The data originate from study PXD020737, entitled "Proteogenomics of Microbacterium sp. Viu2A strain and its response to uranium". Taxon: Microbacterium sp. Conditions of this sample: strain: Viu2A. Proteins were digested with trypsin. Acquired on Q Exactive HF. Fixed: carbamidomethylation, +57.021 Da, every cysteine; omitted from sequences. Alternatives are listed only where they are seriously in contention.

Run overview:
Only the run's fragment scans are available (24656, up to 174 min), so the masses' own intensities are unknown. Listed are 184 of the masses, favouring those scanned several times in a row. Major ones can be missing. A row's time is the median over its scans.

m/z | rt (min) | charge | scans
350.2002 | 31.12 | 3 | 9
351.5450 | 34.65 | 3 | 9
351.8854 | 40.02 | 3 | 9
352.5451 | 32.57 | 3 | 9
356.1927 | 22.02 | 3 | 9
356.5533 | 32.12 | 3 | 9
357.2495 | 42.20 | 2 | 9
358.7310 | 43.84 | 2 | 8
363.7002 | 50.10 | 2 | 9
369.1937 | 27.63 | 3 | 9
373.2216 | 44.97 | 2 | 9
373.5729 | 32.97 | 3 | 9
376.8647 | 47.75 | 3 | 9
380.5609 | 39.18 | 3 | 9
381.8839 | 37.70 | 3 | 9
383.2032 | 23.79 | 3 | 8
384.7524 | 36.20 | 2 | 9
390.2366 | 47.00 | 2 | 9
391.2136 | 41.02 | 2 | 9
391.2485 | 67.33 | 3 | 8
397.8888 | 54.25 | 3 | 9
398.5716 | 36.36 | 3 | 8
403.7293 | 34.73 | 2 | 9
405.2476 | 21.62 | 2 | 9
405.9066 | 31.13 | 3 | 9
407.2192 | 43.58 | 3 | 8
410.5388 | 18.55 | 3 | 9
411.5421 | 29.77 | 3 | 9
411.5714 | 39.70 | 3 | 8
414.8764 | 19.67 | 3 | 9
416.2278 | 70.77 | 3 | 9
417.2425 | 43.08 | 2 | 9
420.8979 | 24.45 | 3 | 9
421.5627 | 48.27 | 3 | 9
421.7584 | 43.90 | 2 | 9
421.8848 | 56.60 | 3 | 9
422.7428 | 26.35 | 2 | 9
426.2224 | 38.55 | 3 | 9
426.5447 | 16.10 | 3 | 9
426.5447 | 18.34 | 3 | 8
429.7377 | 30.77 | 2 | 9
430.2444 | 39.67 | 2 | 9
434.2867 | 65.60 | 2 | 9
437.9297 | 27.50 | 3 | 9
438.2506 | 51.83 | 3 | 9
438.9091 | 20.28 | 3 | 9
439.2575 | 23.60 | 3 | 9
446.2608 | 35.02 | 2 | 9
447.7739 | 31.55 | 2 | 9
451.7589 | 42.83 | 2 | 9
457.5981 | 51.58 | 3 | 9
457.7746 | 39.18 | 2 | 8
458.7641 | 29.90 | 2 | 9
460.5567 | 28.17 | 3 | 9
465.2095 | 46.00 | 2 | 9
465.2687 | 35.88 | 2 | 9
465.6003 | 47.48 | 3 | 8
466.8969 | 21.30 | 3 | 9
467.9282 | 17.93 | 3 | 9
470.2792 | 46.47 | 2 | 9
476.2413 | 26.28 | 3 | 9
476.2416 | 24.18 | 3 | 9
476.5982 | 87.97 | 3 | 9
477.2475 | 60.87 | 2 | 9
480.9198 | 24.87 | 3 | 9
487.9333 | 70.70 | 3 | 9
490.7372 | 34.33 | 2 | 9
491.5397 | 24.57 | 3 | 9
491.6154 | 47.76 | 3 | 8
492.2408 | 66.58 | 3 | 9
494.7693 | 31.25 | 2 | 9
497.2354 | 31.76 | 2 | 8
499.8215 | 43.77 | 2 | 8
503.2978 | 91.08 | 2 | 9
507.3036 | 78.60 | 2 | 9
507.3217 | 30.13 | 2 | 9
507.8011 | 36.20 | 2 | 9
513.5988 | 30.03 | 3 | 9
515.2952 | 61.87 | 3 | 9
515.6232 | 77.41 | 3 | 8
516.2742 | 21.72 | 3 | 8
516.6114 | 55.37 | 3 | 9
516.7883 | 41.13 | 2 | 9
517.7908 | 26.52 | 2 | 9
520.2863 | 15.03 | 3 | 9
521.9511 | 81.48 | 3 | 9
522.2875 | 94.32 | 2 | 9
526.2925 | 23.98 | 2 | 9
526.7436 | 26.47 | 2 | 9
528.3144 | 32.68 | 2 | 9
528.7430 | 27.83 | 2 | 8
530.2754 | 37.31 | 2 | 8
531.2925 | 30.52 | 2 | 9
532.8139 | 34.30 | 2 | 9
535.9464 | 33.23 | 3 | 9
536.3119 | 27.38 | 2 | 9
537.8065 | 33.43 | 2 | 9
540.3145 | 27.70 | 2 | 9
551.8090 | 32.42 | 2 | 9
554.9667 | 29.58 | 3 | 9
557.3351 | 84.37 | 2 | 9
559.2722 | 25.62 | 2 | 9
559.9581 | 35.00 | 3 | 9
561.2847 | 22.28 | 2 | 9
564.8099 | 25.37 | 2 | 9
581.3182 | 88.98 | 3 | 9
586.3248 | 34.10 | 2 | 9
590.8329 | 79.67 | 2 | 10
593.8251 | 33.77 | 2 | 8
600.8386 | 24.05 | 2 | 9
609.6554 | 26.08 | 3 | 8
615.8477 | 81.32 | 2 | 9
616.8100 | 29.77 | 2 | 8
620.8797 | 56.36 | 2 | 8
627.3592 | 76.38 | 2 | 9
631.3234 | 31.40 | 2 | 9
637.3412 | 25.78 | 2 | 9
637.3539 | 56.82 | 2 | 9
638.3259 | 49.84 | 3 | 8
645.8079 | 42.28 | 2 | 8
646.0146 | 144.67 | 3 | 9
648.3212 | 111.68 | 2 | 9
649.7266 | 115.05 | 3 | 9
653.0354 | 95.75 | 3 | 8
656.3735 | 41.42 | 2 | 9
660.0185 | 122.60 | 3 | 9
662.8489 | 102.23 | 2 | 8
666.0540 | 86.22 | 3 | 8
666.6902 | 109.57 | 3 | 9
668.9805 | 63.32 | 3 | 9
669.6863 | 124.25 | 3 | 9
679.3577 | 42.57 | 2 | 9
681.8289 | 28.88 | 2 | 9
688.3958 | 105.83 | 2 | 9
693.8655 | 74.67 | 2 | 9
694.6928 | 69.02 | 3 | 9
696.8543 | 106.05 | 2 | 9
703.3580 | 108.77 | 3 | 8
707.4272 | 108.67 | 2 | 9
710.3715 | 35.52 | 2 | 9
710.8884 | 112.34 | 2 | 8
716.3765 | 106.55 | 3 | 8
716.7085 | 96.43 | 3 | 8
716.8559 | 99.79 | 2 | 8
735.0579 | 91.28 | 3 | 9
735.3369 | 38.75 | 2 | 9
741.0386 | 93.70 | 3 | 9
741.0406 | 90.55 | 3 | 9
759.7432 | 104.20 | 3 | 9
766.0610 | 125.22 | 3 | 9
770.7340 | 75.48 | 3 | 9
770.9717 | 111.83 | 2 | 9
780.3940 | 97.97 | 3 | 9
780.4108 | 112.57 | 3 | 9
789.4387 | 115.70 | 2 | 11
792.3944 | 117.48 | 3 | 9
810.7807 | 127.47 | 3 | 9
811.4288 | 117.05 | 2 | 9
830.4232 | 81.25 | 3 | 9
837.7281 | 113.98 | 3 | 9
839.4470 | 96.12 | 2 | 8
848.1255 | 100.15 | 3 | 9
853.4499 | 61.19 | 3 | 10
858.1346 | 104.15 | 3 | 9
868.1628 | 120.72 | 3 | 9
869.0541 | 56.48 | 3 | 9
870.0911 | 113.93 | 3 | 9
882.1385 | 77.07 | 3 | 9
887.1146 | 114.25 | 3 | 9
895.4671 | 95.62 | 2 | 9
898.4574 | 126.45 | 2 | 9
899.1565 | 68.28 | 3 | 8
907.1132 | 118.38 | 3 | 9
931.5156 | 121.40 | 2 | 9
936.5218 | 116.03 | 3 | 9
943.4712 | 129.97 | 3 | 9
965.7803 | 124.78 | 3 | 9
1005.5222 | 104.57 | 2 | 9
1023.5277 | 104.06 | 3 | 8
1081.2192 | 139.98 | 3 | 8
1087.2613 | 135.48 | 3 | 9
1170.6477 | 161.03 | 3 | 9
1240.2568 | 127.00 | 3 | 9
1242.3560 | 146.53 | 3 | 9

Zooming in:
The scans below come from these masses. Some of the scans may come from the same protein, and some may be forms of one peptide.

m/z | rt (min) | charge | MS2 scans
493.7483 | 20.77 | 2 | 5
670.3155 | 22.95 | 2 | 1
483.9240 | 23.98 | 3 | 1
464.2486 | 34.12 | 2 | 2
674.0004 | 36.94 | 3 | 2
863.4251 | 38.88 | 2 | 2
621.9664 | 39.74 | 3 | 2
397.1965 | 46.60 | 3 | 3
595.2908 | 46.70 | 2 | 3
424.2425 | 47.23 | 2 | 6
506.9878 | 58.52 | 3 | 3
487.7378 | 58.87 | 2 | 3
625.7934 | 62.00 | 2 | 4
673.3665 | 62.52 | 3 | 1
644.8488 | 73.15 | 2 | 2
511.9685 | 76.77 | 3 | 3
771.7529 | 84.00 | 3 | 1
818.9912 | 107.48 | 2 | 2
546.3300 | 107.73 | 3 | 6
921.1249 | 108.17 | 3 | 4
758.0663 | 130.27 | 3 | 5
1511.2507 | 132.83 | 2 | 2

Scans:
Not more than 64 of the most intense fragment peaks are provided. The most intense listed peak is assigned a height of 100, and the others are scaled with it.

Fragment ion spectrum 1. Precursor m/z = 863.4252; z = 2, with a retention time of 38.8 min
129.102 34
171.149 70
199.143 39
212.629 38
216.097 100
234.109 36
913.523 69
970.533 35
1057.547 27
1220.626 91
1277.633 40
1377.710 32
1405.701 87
Candidates:
#1 VVESTRQLGSYGQSQS | 99%
Source protein: Fructose-bisphosphate aldolase (fbaA, A0AAD3X654, Microbacterium maritypicum)
Labelled peaks:
129.102 34 unassigned
171.149 70 a2+
199.143 39 b2+
212.629 38 unassigned
216.097 100 y2-H2O+
234.109 36 y2+
913.523 69 b8+
970.533 35 b9+
1057.547 27 b10+
1220.626 91 b11+
1277.633 40 b12+
1377.710 32 a13+
1405.701 87 b13+

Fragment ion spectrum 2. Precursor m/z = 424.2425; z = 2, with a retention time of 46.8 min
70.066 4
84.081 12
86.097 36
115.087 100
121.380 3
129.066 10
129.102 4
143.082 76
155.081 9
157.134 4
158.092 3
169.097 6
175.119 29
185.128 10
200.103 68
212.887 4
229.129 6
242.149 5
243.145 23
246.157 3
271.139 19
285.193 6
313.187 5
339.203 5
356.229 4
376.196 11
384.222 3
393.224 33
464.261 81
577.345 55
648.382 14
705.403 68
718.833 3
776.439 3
Candidates:
#1 AAGALAFAR | 99%
Source protein: Fructose-bisphosphate aldolase (fbaA, A0AAD3X654, Microbacterium maritypicum)
Labelled peaks:
70.066 4 unassigned
84.081 12 unassigned
86.097 36 Imm-L/I
115.087 100 a2+
121.380 3 unassigned
129.066 10 int. AG
129.102 4 unassigned
143.082 76 b2+
155.081 9 unassigned
157.134 4 int. AL-CO
158.092 3 y1-NH3+
169.097 6 unassigned
175.119 29 y1+
185.128 10 int. AL
200.103 68 b3+
212.887 4 unassigned
229.129 6 y2-NH3+
242.149 5 int. GAL
243.145 23 a4+
246.157 3 y2+
271.139 19 b4+
285.193 6 unassigned
313.187 5 int. AGAL
339.203 5 unassigned
356.229 4 a5+
376.196 11 y3-NH3+
384.222 3 b5+
393.224 33 y3+
464.261 81 y4+
577.345 55 y5+
648.382 14 y6+
705.403 68 y7+
718.833 3 unassigned
776.439 3 y8+

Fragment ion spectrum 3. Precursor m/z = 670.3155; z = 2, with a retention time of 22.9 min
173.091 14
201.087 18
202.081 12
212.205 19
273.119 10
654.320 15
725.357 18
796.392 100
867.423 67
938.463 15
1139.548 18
Candidates:
#1 AESNAAAATSQYR | 99%
Source protein: Choice-of-anchor G family protein (F6W70_12065, A0AAD3X0N5, Microbacterium maritypicum)
Labelled peaks:
173.091 14 a2+
201.087 18 b2+
202.081 12 int. SN
212.205 19 unassigned
273.119 10 int. SNA
654.320 15 y5+
725.357 18 y6+
796.392 100 y7+
867.423 67 y8+
938.463 15 y9+
1139.548 18 y11+

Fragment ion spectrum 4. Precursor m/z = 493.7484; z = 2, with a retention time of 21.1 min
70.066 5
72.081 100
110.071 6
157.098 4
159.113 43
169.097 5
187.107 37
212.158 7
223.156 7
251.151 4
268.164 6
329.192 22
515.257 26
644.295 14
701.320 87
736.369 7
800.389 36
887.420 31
Candidates:
#1 VSVGEGEGPR | 99%
Source protein: Pyruvate dehydrogenase (Acetyl-transferring), homodimeric type (aceE, A0ACD4BAR4, Microbacterium maritypicum)
Labelled peaks:
70.066 5 Imm-P
72.081 100 Imm-V
110.071 6 unassigned
157.098 4 int. VG
159.113 43 a2+
169.097 5 b2-H2O+
187.107 37 b2+
212.158 7 unassigned
223.156 7 unassigned
251.151 4 unassigned
268.164 6 b3-H2O+
329.192 22 y3+
515.257 26 y5+
644.295 14 y6+
701.320 87 y7+
736.369 7 unassigned
800.389 36 y8+
887.420 31 y9+

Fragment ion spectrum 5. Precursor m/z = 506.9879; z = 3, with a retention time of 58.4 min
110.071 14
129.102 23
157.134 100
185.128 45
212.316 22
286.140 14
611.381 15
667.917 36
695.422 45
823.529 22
Candidates:
#1 AILGLDIKGHVVKR | 90%
Source protein: Succinate--CoA ligase [ADP-forming] subunit beta (sucC, A0AAD3X1V0, Microbacterium maritypicum)
Labelled peaks:
110.071 14 Imm-H
129.102 23 unassigned
157.134 100 a2+
185.128 45 b2+
212.316 22 unassigned
286.140 14 int. GLD
611.381 15 y11++
667.917 36 y12++
695.422 45 y6+
823.529 22 y7+

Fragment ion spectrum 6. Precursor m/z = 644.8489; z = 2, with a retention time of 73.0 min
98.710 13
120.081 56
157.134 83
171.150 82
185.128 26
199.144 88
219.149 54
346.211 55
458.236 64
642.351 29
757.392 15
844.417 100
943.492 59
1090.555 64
Candidates:
#1 VVFVSDAIPGER | 99%
Source protein: Class I SAM-dependent RNA methyltransferase (F6W70_15270, A0AAD3X3B6, Microbacterium maritypicum)
Labelled peaks:
98.710 13 unassigned
120.081 56 Imm-F
157.134 83 int. AI-CO
171.150 82 a2+
185.128 26 int. AI
199.144 88 b2+
219.149 54 unassigned
346.211 55 b3+
458.236 64 y4+
642.351 29 y6+
757.392 15 y7+
844.417 100 y8+
943.492 59 y9+
1090.555 64 y10+

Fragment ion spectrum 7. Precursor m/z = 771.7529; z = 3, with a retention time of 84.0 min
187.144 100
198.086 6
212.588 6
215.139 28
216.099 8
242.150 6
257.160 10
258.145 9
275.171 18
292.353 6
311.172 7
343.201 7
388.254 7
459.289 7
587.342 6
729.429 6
Candidates:
#1 TLQSLAEDGVVDRSLAAQAIQK | 90%
Source protein: Pyruvate dehydrogenase (Acetyl-transferring), homodimeric type (aceE, A0ACD4BAR4, Microbacterium maritypicum)
Labelled peaks:
187.144 100 a2+
198.086 6 int. QS-H2O
212.588 6 unassigned
215.139 28 b2+
216.099 8 int. QS
242.150 6 int. LQ
257.160 10 y2-H2O+
258.145 9 y2-NH3+
275.171 18 y2+
292.353 6 unassigned
311.172 7 unassigned
343.201 7 b3+
388.254 7 y3+
459.289 7 y4+
587.342 6 y5+
729.429 6 y7+

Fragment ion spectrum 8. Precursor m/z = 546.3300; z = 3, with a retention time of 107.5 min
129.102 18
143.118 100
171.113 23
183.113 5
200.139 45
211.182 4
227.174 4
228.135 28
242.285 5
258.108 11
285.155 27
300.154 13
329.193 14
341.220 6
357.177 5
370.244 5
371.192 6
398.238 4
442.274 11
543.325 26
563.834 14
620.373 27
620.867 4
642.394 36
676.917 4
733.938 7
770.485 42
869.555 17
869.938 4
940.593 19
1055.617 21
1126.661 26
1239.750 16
Candidates:
#1 GLNILADAVKVTLGPR | 99%
Source protein: Chaperonin GroEL (groL, A0ACD4B3T3, Microbacterium maritypicum)
Labelled peaks:
129.102 18 unassigned
143.118 100 a2+
171.113 23 b2+
183.113 5 unassigned
200.139 45 int. LN-CO
211.182 4 unassigned
227.174 4 int. IL
228.135 28 int. LN
242.285 5 unassigned
258.108 11 int. ADA
285.155 27 b3+
300.154 13 int. LAD
329.193 14 y3+
341.220 6 int. LNI
357.177 5 int. ADAV
370.244 5 a4+
371.192 6 int. LADA
398.238 4 b4+
442.274 11 y4+
543.325 26 y5+
563.834 14 y11++
620.373 27 y12++
620.867 4 unassigned
642.394 36 y6+
676.917 4 y13++
733.938 7 y14++
770.485 42 y7+
869.555 17 y8+
869.938 4 unassigned
940.593 19 y9+
1055.617 21 y10+
1126.661 26 y11+
1239.750 16 y12+

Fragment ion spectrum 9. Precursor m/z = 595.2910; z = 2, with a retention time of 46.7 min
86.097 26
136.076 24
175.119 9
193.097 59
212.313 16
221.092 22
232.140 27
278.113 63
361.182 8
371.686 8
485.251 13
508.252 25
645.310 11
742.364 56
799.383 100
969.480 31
Candidates:
#1 GYGLGPHFEGR | 99%
Source protein: Pyruvate dehydrogenase (Acetyl-transferring), homodimeric type (aceE, A0ACD4BAR4, Microbacterium maritypicum)
Labelled peaks:
86.097 26 Imm-L/I
136.076 24 Imm-Y
175.119 9 y1+
193.097 59 a2+
212.313 16 unassigned
221.092 22 b2+
232.140 27 y2+
278.113 63 b3+
361.182 8 y3+
371.686 8 y6++
485.251 13 y9++
508.252 25 y4+
645.310 11 y5+
742.364 56 y6+
799.383 100 y7+
969.480 31 y9+

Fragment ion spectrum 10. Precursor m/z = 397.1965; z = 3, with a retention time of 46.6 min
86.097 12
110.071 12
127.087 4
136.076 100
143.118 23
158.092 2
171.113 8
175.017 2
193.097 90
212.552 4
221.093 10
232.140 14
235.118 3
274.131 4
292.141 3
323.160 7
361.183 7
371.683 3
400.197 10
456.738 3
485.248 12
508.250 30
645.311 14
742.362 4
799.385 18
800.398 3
Same neutral mass as scan 9, in a different charge state and at about the same time. Recurring here: scan 9's y2+, y3+, y4+, y5+, y6+, y6++, y7+ and y9++.
Candidates:
#1 GYGLGPHFEGR | 99%
Source protein: Pyruvate dehydrogenase (Acetyl-transferring), homodimeric type (aceE, A0ACD4BAR4, Microbacterium maritypicum)
Labelled peaks:
86.097 12 Imm-L/I
110.071 12 Imm-H
127.087 4 unassigned
136.076 100 Imm-Y
143.118 23 int. GL-CO
158.092 2 y1-NH3+
171.113 8 int. GL
175.017 2 unassigned
193.097 90 a2+
212.552 4 unassigned
221.093 10 b2+
232.140 14 y2+
235.118 3 int. PH
274.131 4 unassigned
292.141 3 int. GPH
323.160 7 y5++
361.183 7 y3+
371.683 3 y6++
400.197 10 y7++
456.738 3 y8++
485.248 12 y9++
508.250 30 y4+
645.311 14 y5+
742.362 4 y6+
799.385 18 y7+
800.398 3 unassigned

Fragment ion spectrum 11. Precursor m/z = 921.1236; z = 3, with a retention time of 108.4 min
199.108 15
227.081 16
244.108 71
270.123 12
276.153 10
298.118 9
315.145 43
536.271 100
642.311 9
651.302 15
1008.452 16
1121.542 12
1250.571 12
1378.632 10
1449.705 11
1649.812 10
Candidates:
#1 WGAPTITNDGVSIAKEIELDDPYEK | 90%
Source protein: Chaperonin GroEL (groL, A0ACD4B3T3, Microbacterium maritypicum)
Labelled peaks:
199.108 15 int. PT
227.081 16 unassigned
244.108 71 b2+
270.123 12 unassigned
276.153 10 y2+
298.118 9 unassigned
315.145 43 b3+
536.271 100 y4+
642.311 9 int. PTITND
651.302 15 y5+
1008.452 16 y8+
1121.542 12 y9+
1250.571 12 y10+
1378.632 10 unassigned
1449.705 11 y12+
1649.812 10 y14+

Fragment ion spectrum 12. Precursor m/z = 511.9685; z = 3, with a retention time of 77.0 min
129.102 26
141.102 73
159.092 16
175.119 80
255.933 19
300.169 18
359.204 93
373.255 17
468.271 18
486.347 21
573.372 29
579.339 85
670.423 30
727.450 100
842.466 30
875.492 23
Candidates:
#1 RFFKIDGPSIVVR | 99%
Source protein: Pyruvate dehydrogenase (Acetyl-transferring), homodimeric type (aceE, A0ACD4BAR4, Microbacterium maritypicum)
Labelled peaks:
129.102 26 unassigned
141.102 73 unassigned
159.092 16 unassigned
175.119 80 y1+
255.933 19 unassigned
300.169 18 unassigned
359.204 93 unassigned
373.255 17 y3+
468.271 18 unassigned
486.347 21 y4+
573.372 29 y5+
579.339 85 b4+
670.423 30 y6+
727.450 100 y7+
842.466 30 y8+
875.492 23 unassigned

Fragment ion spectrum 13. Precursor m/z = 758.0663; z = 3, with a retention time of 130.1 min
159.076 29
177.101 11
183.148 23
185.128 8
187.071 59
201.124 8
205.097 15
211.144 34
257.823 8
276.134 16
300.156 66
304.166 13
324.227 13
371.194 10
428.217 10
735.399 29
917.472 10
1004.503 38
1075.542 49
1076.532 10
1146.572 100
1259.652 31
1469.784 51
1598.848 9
Candidates:
#1 DALAGFVEPLIAASEEEVKAGR | 99%
Source protein: Fructose-bisphosphate aldolase (fbaA, A0AAD3X654, Microbacterium maritypicum)
Labelled peaks:
159.076 29 a2+
177.101 11 int. GF-CO
183.148 23 int. PL-CO
185.128 8 int. AL
187.071 59 b2+
201.124 8 unassigned
205.097 15 int. GF
211.144 34 int. PL
257.823 8 unassigned
276.134 16 int. AGF
300.156 66 b3+
304.166 13 int. GFV
324.227 13 int. PLI
371.194 10 b4+
428.217 10 b5+
735.399 29 y14++
917.472 10 y8+
1004.503 38 y9+
1075.542 49 y10+
1076.532 10 unassigned
1146.572 100 y11+
1259.652 31 y12+
1469.784 51 y14+
1598.848 9 y15+

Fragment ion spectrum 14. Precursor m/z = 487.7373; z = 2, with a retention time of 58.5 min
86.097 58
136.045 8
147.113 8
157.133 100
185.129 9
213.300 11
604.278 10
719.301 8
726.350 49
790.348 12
Candidates:
#1 AIADYM[Oxidation]FK | 99%
Source protein: Fructose-bisphosphate aldolase (fbaA, A0AAD3X654, Microbacterium maritypicum)
Labelled peaks:
86.097 58 Imm-L/I
136.045 8 unassigned
147.113 8 y1+
157.133 100 a2+
185.129 9 b2+
213.300 11 unassigned
604.278 10 y4+
719.301 8 y5+
726.350 49 y6-CH4SO+
790.348 12 y6+

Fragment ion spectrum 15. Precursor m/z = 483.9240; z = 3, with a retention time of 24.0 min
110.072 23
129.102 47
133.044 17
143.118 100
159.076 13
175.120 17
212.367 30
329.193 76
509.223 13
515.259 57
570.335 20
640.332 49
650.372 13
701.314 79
Relative to scan 4, the neutral mass is about 463.27 Da heavier. Recurring here: that scan's y3+, y5+ and y7+. Shifted by that mass: scan 4's b2+ to 650.372 (b6+ here).
Candidates:
#1 GIHRVSVGEGEGPR | 90%
Source protein: Pyruvate dehydrogenase (Acetyl-transferring), homodimeric type (aceE, A0ACD4BAR4, Microbacterium maritypicum)
Labelled peaks:
110.072 23 Imm-H
129.102 47 unassigned
133.044 17 unassigned
143.118 100 a2+
159.076 13 unassigned
175.120 17 y1+
212.367 30 unassigned
329.193 76 y3+
509.223 13 unassigned
515.259 57 y5+
570.335 20 unassigned
640.332 49 y12++
650.372 13 b6+
701.314 79 y7+

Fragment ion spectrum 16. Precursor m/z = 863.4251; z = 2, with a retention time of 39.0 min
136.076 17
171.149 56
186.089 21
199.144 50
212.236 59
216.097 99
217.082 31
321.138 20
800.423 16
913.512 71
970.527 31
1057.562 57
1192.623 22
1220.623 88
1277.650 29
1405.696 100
The same precursor as scan 1 and at about the same time. Shared peaks include that scan's b2+, b8+, b9+, b10+, b11+, b12+ and b13+.
Candidates:
#1 VVESTRQLGSYGQSQS | 99%
Source protein: Fructose-bisphosphate aldolase (fbaA, A0AAD3X654, Microbacterium maritypicum)
Labelled peaks:
136.076 17 Imm-Y
171.149 56 a2+
186.089 21 int. GQ
199.144 50 b2+
212.236 59 unassigned
216.097 99 y2-H2O+
217.082 31 y2-NH3+
321.138 20 y3+
800.423 16 b7+
913.512 71 b8+
970.527 31 b9+
1057.562 57 b10+
1192.623 22 a11+
1220.623 88 b11+
1277.650 29 b12+
1405.696 100 b13+

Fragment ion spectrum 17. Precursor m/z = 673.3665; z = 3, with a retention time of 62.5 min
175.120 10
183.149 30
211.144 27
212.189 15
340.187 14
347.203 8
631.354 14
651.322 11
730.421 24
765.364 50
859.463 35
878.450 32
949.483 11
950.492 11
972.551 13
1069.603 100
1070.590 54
Candidates:
#1 ATQHAAANLAPLEVNAVTAR | 99%
Source protein: Class I SAM-dependent RNA methyltransferase (F6W70_15270, A0AAD3X3B6, Microbacterium maritypicum)
Labelled peaks:
175.120 10 y1+
183.149 30 int. PL-CO
211.144 27 int. PL
212.189 15 unassigned
340.187 14 int. PLE
347.203 8 y3+
631.354 14 y6+
651.322 11 b7+
730.421 24 y7+
765.364 50 b8+
859.463 35 y8+
878.450 32 b9+
949.483 11 b10+
950.492 11 b10+ 13C
972.551 13 y9+
1069.603 100 y10+
1070.590 54 unassigned

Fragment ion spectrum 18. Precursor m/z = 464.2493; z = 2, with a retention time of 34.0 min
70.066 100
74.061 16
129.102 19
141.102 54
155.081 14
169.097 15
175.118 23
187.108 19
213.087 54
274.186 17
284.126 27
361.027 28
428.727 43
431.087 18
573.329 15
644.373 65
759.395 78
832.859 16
Candidates:
#1 APDAGLEVR | 99%
Source protein: Aminoglycoside phosphotransferase domain-containing protein (MLI01_17330, A0A4Y4B521, Microbacterium maritypicum)
Labelled peaks:
70.066 100 Imm-P
74.061 16 unassigned
129.102 19 unassigned
141.102 54 a2+
155.081 14 unassigned
169.097 15 b2+
175.118 23 y1+
187.108 19 unassigned
213.087 54 int. PD
274.186 17 y2+
284.126 27 b3+
361.027 28 unassigned
428.727 43 y8++
431.087 18 unassigned
573.329 15 y5+
644.373 65 y6+
759.395 78 y7+
832.859 16 unassigned

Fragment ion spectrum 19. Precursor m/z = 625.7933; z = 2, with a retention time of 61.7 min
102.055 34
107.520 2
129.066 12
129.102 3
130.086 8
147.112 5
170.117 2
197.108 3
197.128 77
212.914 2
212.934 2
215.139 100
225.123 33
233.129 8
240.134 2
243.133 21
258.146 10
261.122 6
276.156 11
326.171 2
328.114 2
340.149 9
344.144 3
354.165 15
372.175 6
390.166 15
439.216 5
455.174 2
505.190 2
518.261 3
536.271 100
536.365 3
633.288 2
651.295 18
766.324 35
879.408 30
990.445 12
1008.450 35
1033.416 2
Relative to scan 11, this peptide measures about 1510.78 Da lighter. Shared peaks include scan 11's y2+, y4+, y5+ and y8+.
Candidates:
#1 EIELDDPYEK | 99%
Source protein: Chaperonin GroEL (groL, A0ACD4B3T3, Microbacterium maritypicum)
Labelled peaks:
102.055 34 a1+
107.520 2 unassigned
129.066 12 unassigned
129.102 3 y1-H2O+
130.086 8 y1-NH3+
147.112 5 y1+
170.117 2 unassigned
197.108 3 unassigned
197.128 77 unassigned
212.914 2 unassigned
212.934 2 unassigned
215.139 100 a2+
225.123 33 b2-H2O+
233.129 8 int. PY-CO
240.134 2 unassigned
243.133 21 b2+
258.146 10 y2-H2O+
261.122 6 int. PY
276.156 11 y2+
326.171 2 unassigned
328.114 2 int. DDP
340.149 9 unassigned
344.144 3 int. LDD
354.165 15 b3-H2O+
372.175 6 b3+
390.166 15 int. PYE
439.216 5 y3+
455.174 2 unassigned
505.190 2 int. DPYE
518.261 3 y4-H2O+
536.271 100 y4+
536.365 3 unassigned
633.288 2 y5-H2O+
651.295 18 y5+
766.324 35 y6+
879.408 30 y7+
990.445 12 y8-H2O+
1008.450 35 y8+
1033.416 2 unassigned

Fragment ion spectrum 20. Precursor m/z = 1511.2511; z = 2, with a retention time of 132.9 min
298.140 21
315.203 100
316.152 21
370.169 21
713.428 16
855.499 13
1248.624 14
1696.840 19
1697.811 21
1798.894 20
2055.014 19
Candidates:
#1 VSELPSGQGLNAATGEYVDMFAAGIIDPAK | 60%
#2 anything else | 40%
Source protein: Chaperonin GroEL (groL, A0ACD4B3T3, Microbacterium maritypicum), if the peptide is right
Labelled peaks:
298.140 21 b3-H2O+
315.203 100 y3+
316.152 21 b3+
370.169 21 unassigned
713.428 16 y7+
855.499 13 y9+
1248.624 14 y12+
1696.840 19 y16+
1697.811 21 unassigned
1798.894 20 unassigned
2055.014 19 unassigned

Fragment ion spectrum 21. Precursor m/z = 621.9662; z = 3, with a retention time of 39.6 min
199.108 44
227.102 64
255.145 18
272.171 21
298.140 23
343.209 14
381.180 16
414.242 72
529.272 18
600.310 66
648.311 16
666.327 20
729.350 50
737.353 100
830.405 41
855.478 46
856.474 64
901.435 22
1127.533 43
Candidates:
#1 HDQLTAAPEATEADAAPR | 99%
Source protein: Multidrug transporter (NMQ05_17170, A0ACD4B5H9, Microbacterium maritypicum)
Labelled peaks:
199.108 44 int. PE-CO
227.102 64 int. PE
255.145 18 y2-NH3+
272.171 21 y2+
298.140 23 b5++
343.209 14 y3+
381.180 16 unassigned
414.242 72 y4+
529.272 18 y5+
600.310 66 y6+
648.311 16 b6-H2O+
666.327 20 b6+
729.350 50 y7+
737.353 100 b7+
830.405 41 y8+
855.478 46 unassigned
856.474 64 unassigned
901.435 22 y9+
1127.533 43 y11+

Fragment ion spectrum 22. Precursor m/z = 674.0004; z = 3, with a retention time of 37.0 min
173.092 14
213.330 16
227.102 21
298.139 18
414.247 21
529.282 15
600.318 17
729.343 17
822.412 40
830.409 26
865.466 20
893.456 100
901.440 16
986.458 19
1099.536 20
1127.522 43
Against scan 21, the neutral mass is about 156.10 Da heavier. The peaks in common include that scan's y4+, y5+, y6+, y7+, y8+, y9+ and y11+. Moved by the same mass: scan 21's b6+ to 822.412 (b7+ here), b7+ to 893.456 (b8+ here).
Candidates:
#1 RHDQLTAAPEATEADAAPR | 90%
Source protein: Multidrug transporter (NMQ05_17170, A0ACD4B5H9, Microbacterium maritypicum)
Labelled peaks:
173.092 14 int. TA
213.330 16 unassigned
227.102 21 int. PE
298.139 18 int. APE
414.247 21 y4+
529.282 15 y5+
600.318 17 y6+
729.343 17 y7+
822.412 40 b7+
830.409 26 y8+
865.466 20 a8+
893.456 100 b8+
901.440 16 y9+
986.458 19 unassigned
1099.536 20 unassigned
1127.522 43 y11+

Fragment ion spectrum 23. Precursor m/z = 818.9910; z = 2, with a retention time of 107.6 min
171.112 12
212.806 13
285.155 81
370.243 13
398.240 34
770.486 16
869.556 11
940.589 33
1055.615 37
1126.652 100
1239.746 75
The same neutral mass as scan 8, in a different charge state and at about the same time. Recurring here: scan 8's b3+, b4+, y7+, y8+, y9+, y10+, y11+ and y12+.
Candidates:
#1 GLNILADAVKVTLGPR | 99%
Source protein: Chaperonin GroEL (groL, A0ACD4B3T3, Microbacterium maritypicum)
Labelled peaks:
171.112 12 b2+
212.806 13 unassigned
285.155 81 b3+
370.243 13 a4+
398.240 34 b4+
770.486 16 y7+
869.556 11 y8+
940.589 33 y9+
1055.615 37 y10+
1126.652 100 y11+
1239.746 75 y12+

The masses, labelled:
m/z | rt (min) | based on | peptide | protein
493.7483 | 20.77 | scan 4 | VSVGEGEGPR | aceE
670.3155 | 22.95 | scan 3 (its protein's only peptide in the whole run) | AESNAAAATSQYR | Choice-of-anchor G family protein (A0AAD3X0N5) (rests on one peptide)
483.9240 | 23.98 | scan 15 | GIHRVSVGEGEGPR | aceE
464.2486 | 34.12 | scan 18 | APDAGLEVR | Aminoglycoside phosphotransferase domain-containing protein (A0A4Y4B521)
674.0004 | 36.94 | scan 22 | RHDQLTAAPEATEADAAPR | Multidrug transporter (A0ACD4B5H9)
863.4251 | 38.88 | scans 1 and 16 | VVESTRQLGSYGQSQS | fbaA
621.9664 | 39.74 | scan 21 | HDQLTAAPEATEADAAPR | Multidrug transporter (A0ACD4B5H9)
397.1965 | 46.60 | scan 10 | GYGLGPHFEGR | aceE
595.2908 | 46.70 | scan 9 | GYGLGPHFEGR | aceE
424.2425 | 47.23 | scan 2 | AAGALAFAR | fbaA
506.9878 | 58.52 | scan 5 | AILGLDIKGHVVKR | sucC
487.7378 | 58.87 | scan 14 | AIADYM[Oxidation]FK | fbaA
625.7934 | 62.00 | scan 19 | EIELDDPYEK | groL
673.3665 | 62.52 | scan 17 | ATQHAAANLAPLEVNAVTAR | Class I SAM-dependent RNA methyltransferase (A0AAD3X3B6)
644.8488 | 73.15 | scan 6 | VVFVSDAIPGER | Class I SAM-dependent RNA methyltransferase (A0AAD3X3B6)
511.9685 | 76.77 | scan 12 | RFFKIDGPSIVVR | aceE
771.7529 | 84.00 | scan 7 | TLQSLAEDGVVDRSLAAQAIQK | aceE
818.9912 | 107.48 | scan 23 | GLNILADAVKVTLGPR | groL
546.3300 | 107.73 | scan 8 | GLNILADAVKVTLGPR | groL
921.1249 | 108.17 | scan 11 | WGAPTITNDGVSIAKEIELDDPYEK | groL
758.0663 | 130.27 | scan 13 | DALAGFVEPLIAASEEEVKAGR | fbaA
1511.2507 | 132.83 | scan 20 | VSELPSGQGLNAATGEYVDMFAAGIIDPAK (uncertain) | groL, if the peptide is right

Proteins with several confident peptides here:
- Scans 1, 2, 13, 14 and 16: 4 peptides of Fructose-bisphosphate aldolase (fbaA, A0AAD3X654, Microbacterium maritypicum). These scans cover residues 69-77, 100-121, 285-292 and 327-342 of its 342 residues.
- Scans 4, 7, 9, 10, 12 and 15: 5 peptides of Pyruvate dehydrogenase (Acetyl-transferring), homodimeric type (aceE, A0ACD4BAR4, Microbacterium maritypicum). These scans cover residues 402-412, 728-741 and 856-890 of its 908 residues.
- Scans 6 and 17: 2 peptides of Class I SAM-dependent RNA methyltransferase (F6W70_15270, A0AAD3X3B6, Microbacterium maritypicum). These scans cover residues 30-41 and 307-326 of its 414 residues.
- Scans 8, 11, 19 and 23: 3 peptides of Chaperonin GroEL (groL, A0ACD4B3T3, Microbacterium maritypicum). These scans cover residues 18-33 and 43-67 of its 539 residues. Scan 20 may belong here too.
- Scans 21 and 22: 2 peptides of Multidrug transporter (NMQ05_17170, A0ACD4B5H9, Microbacterium maritypicum). These scans cover residues 18-36 of its 71 residues.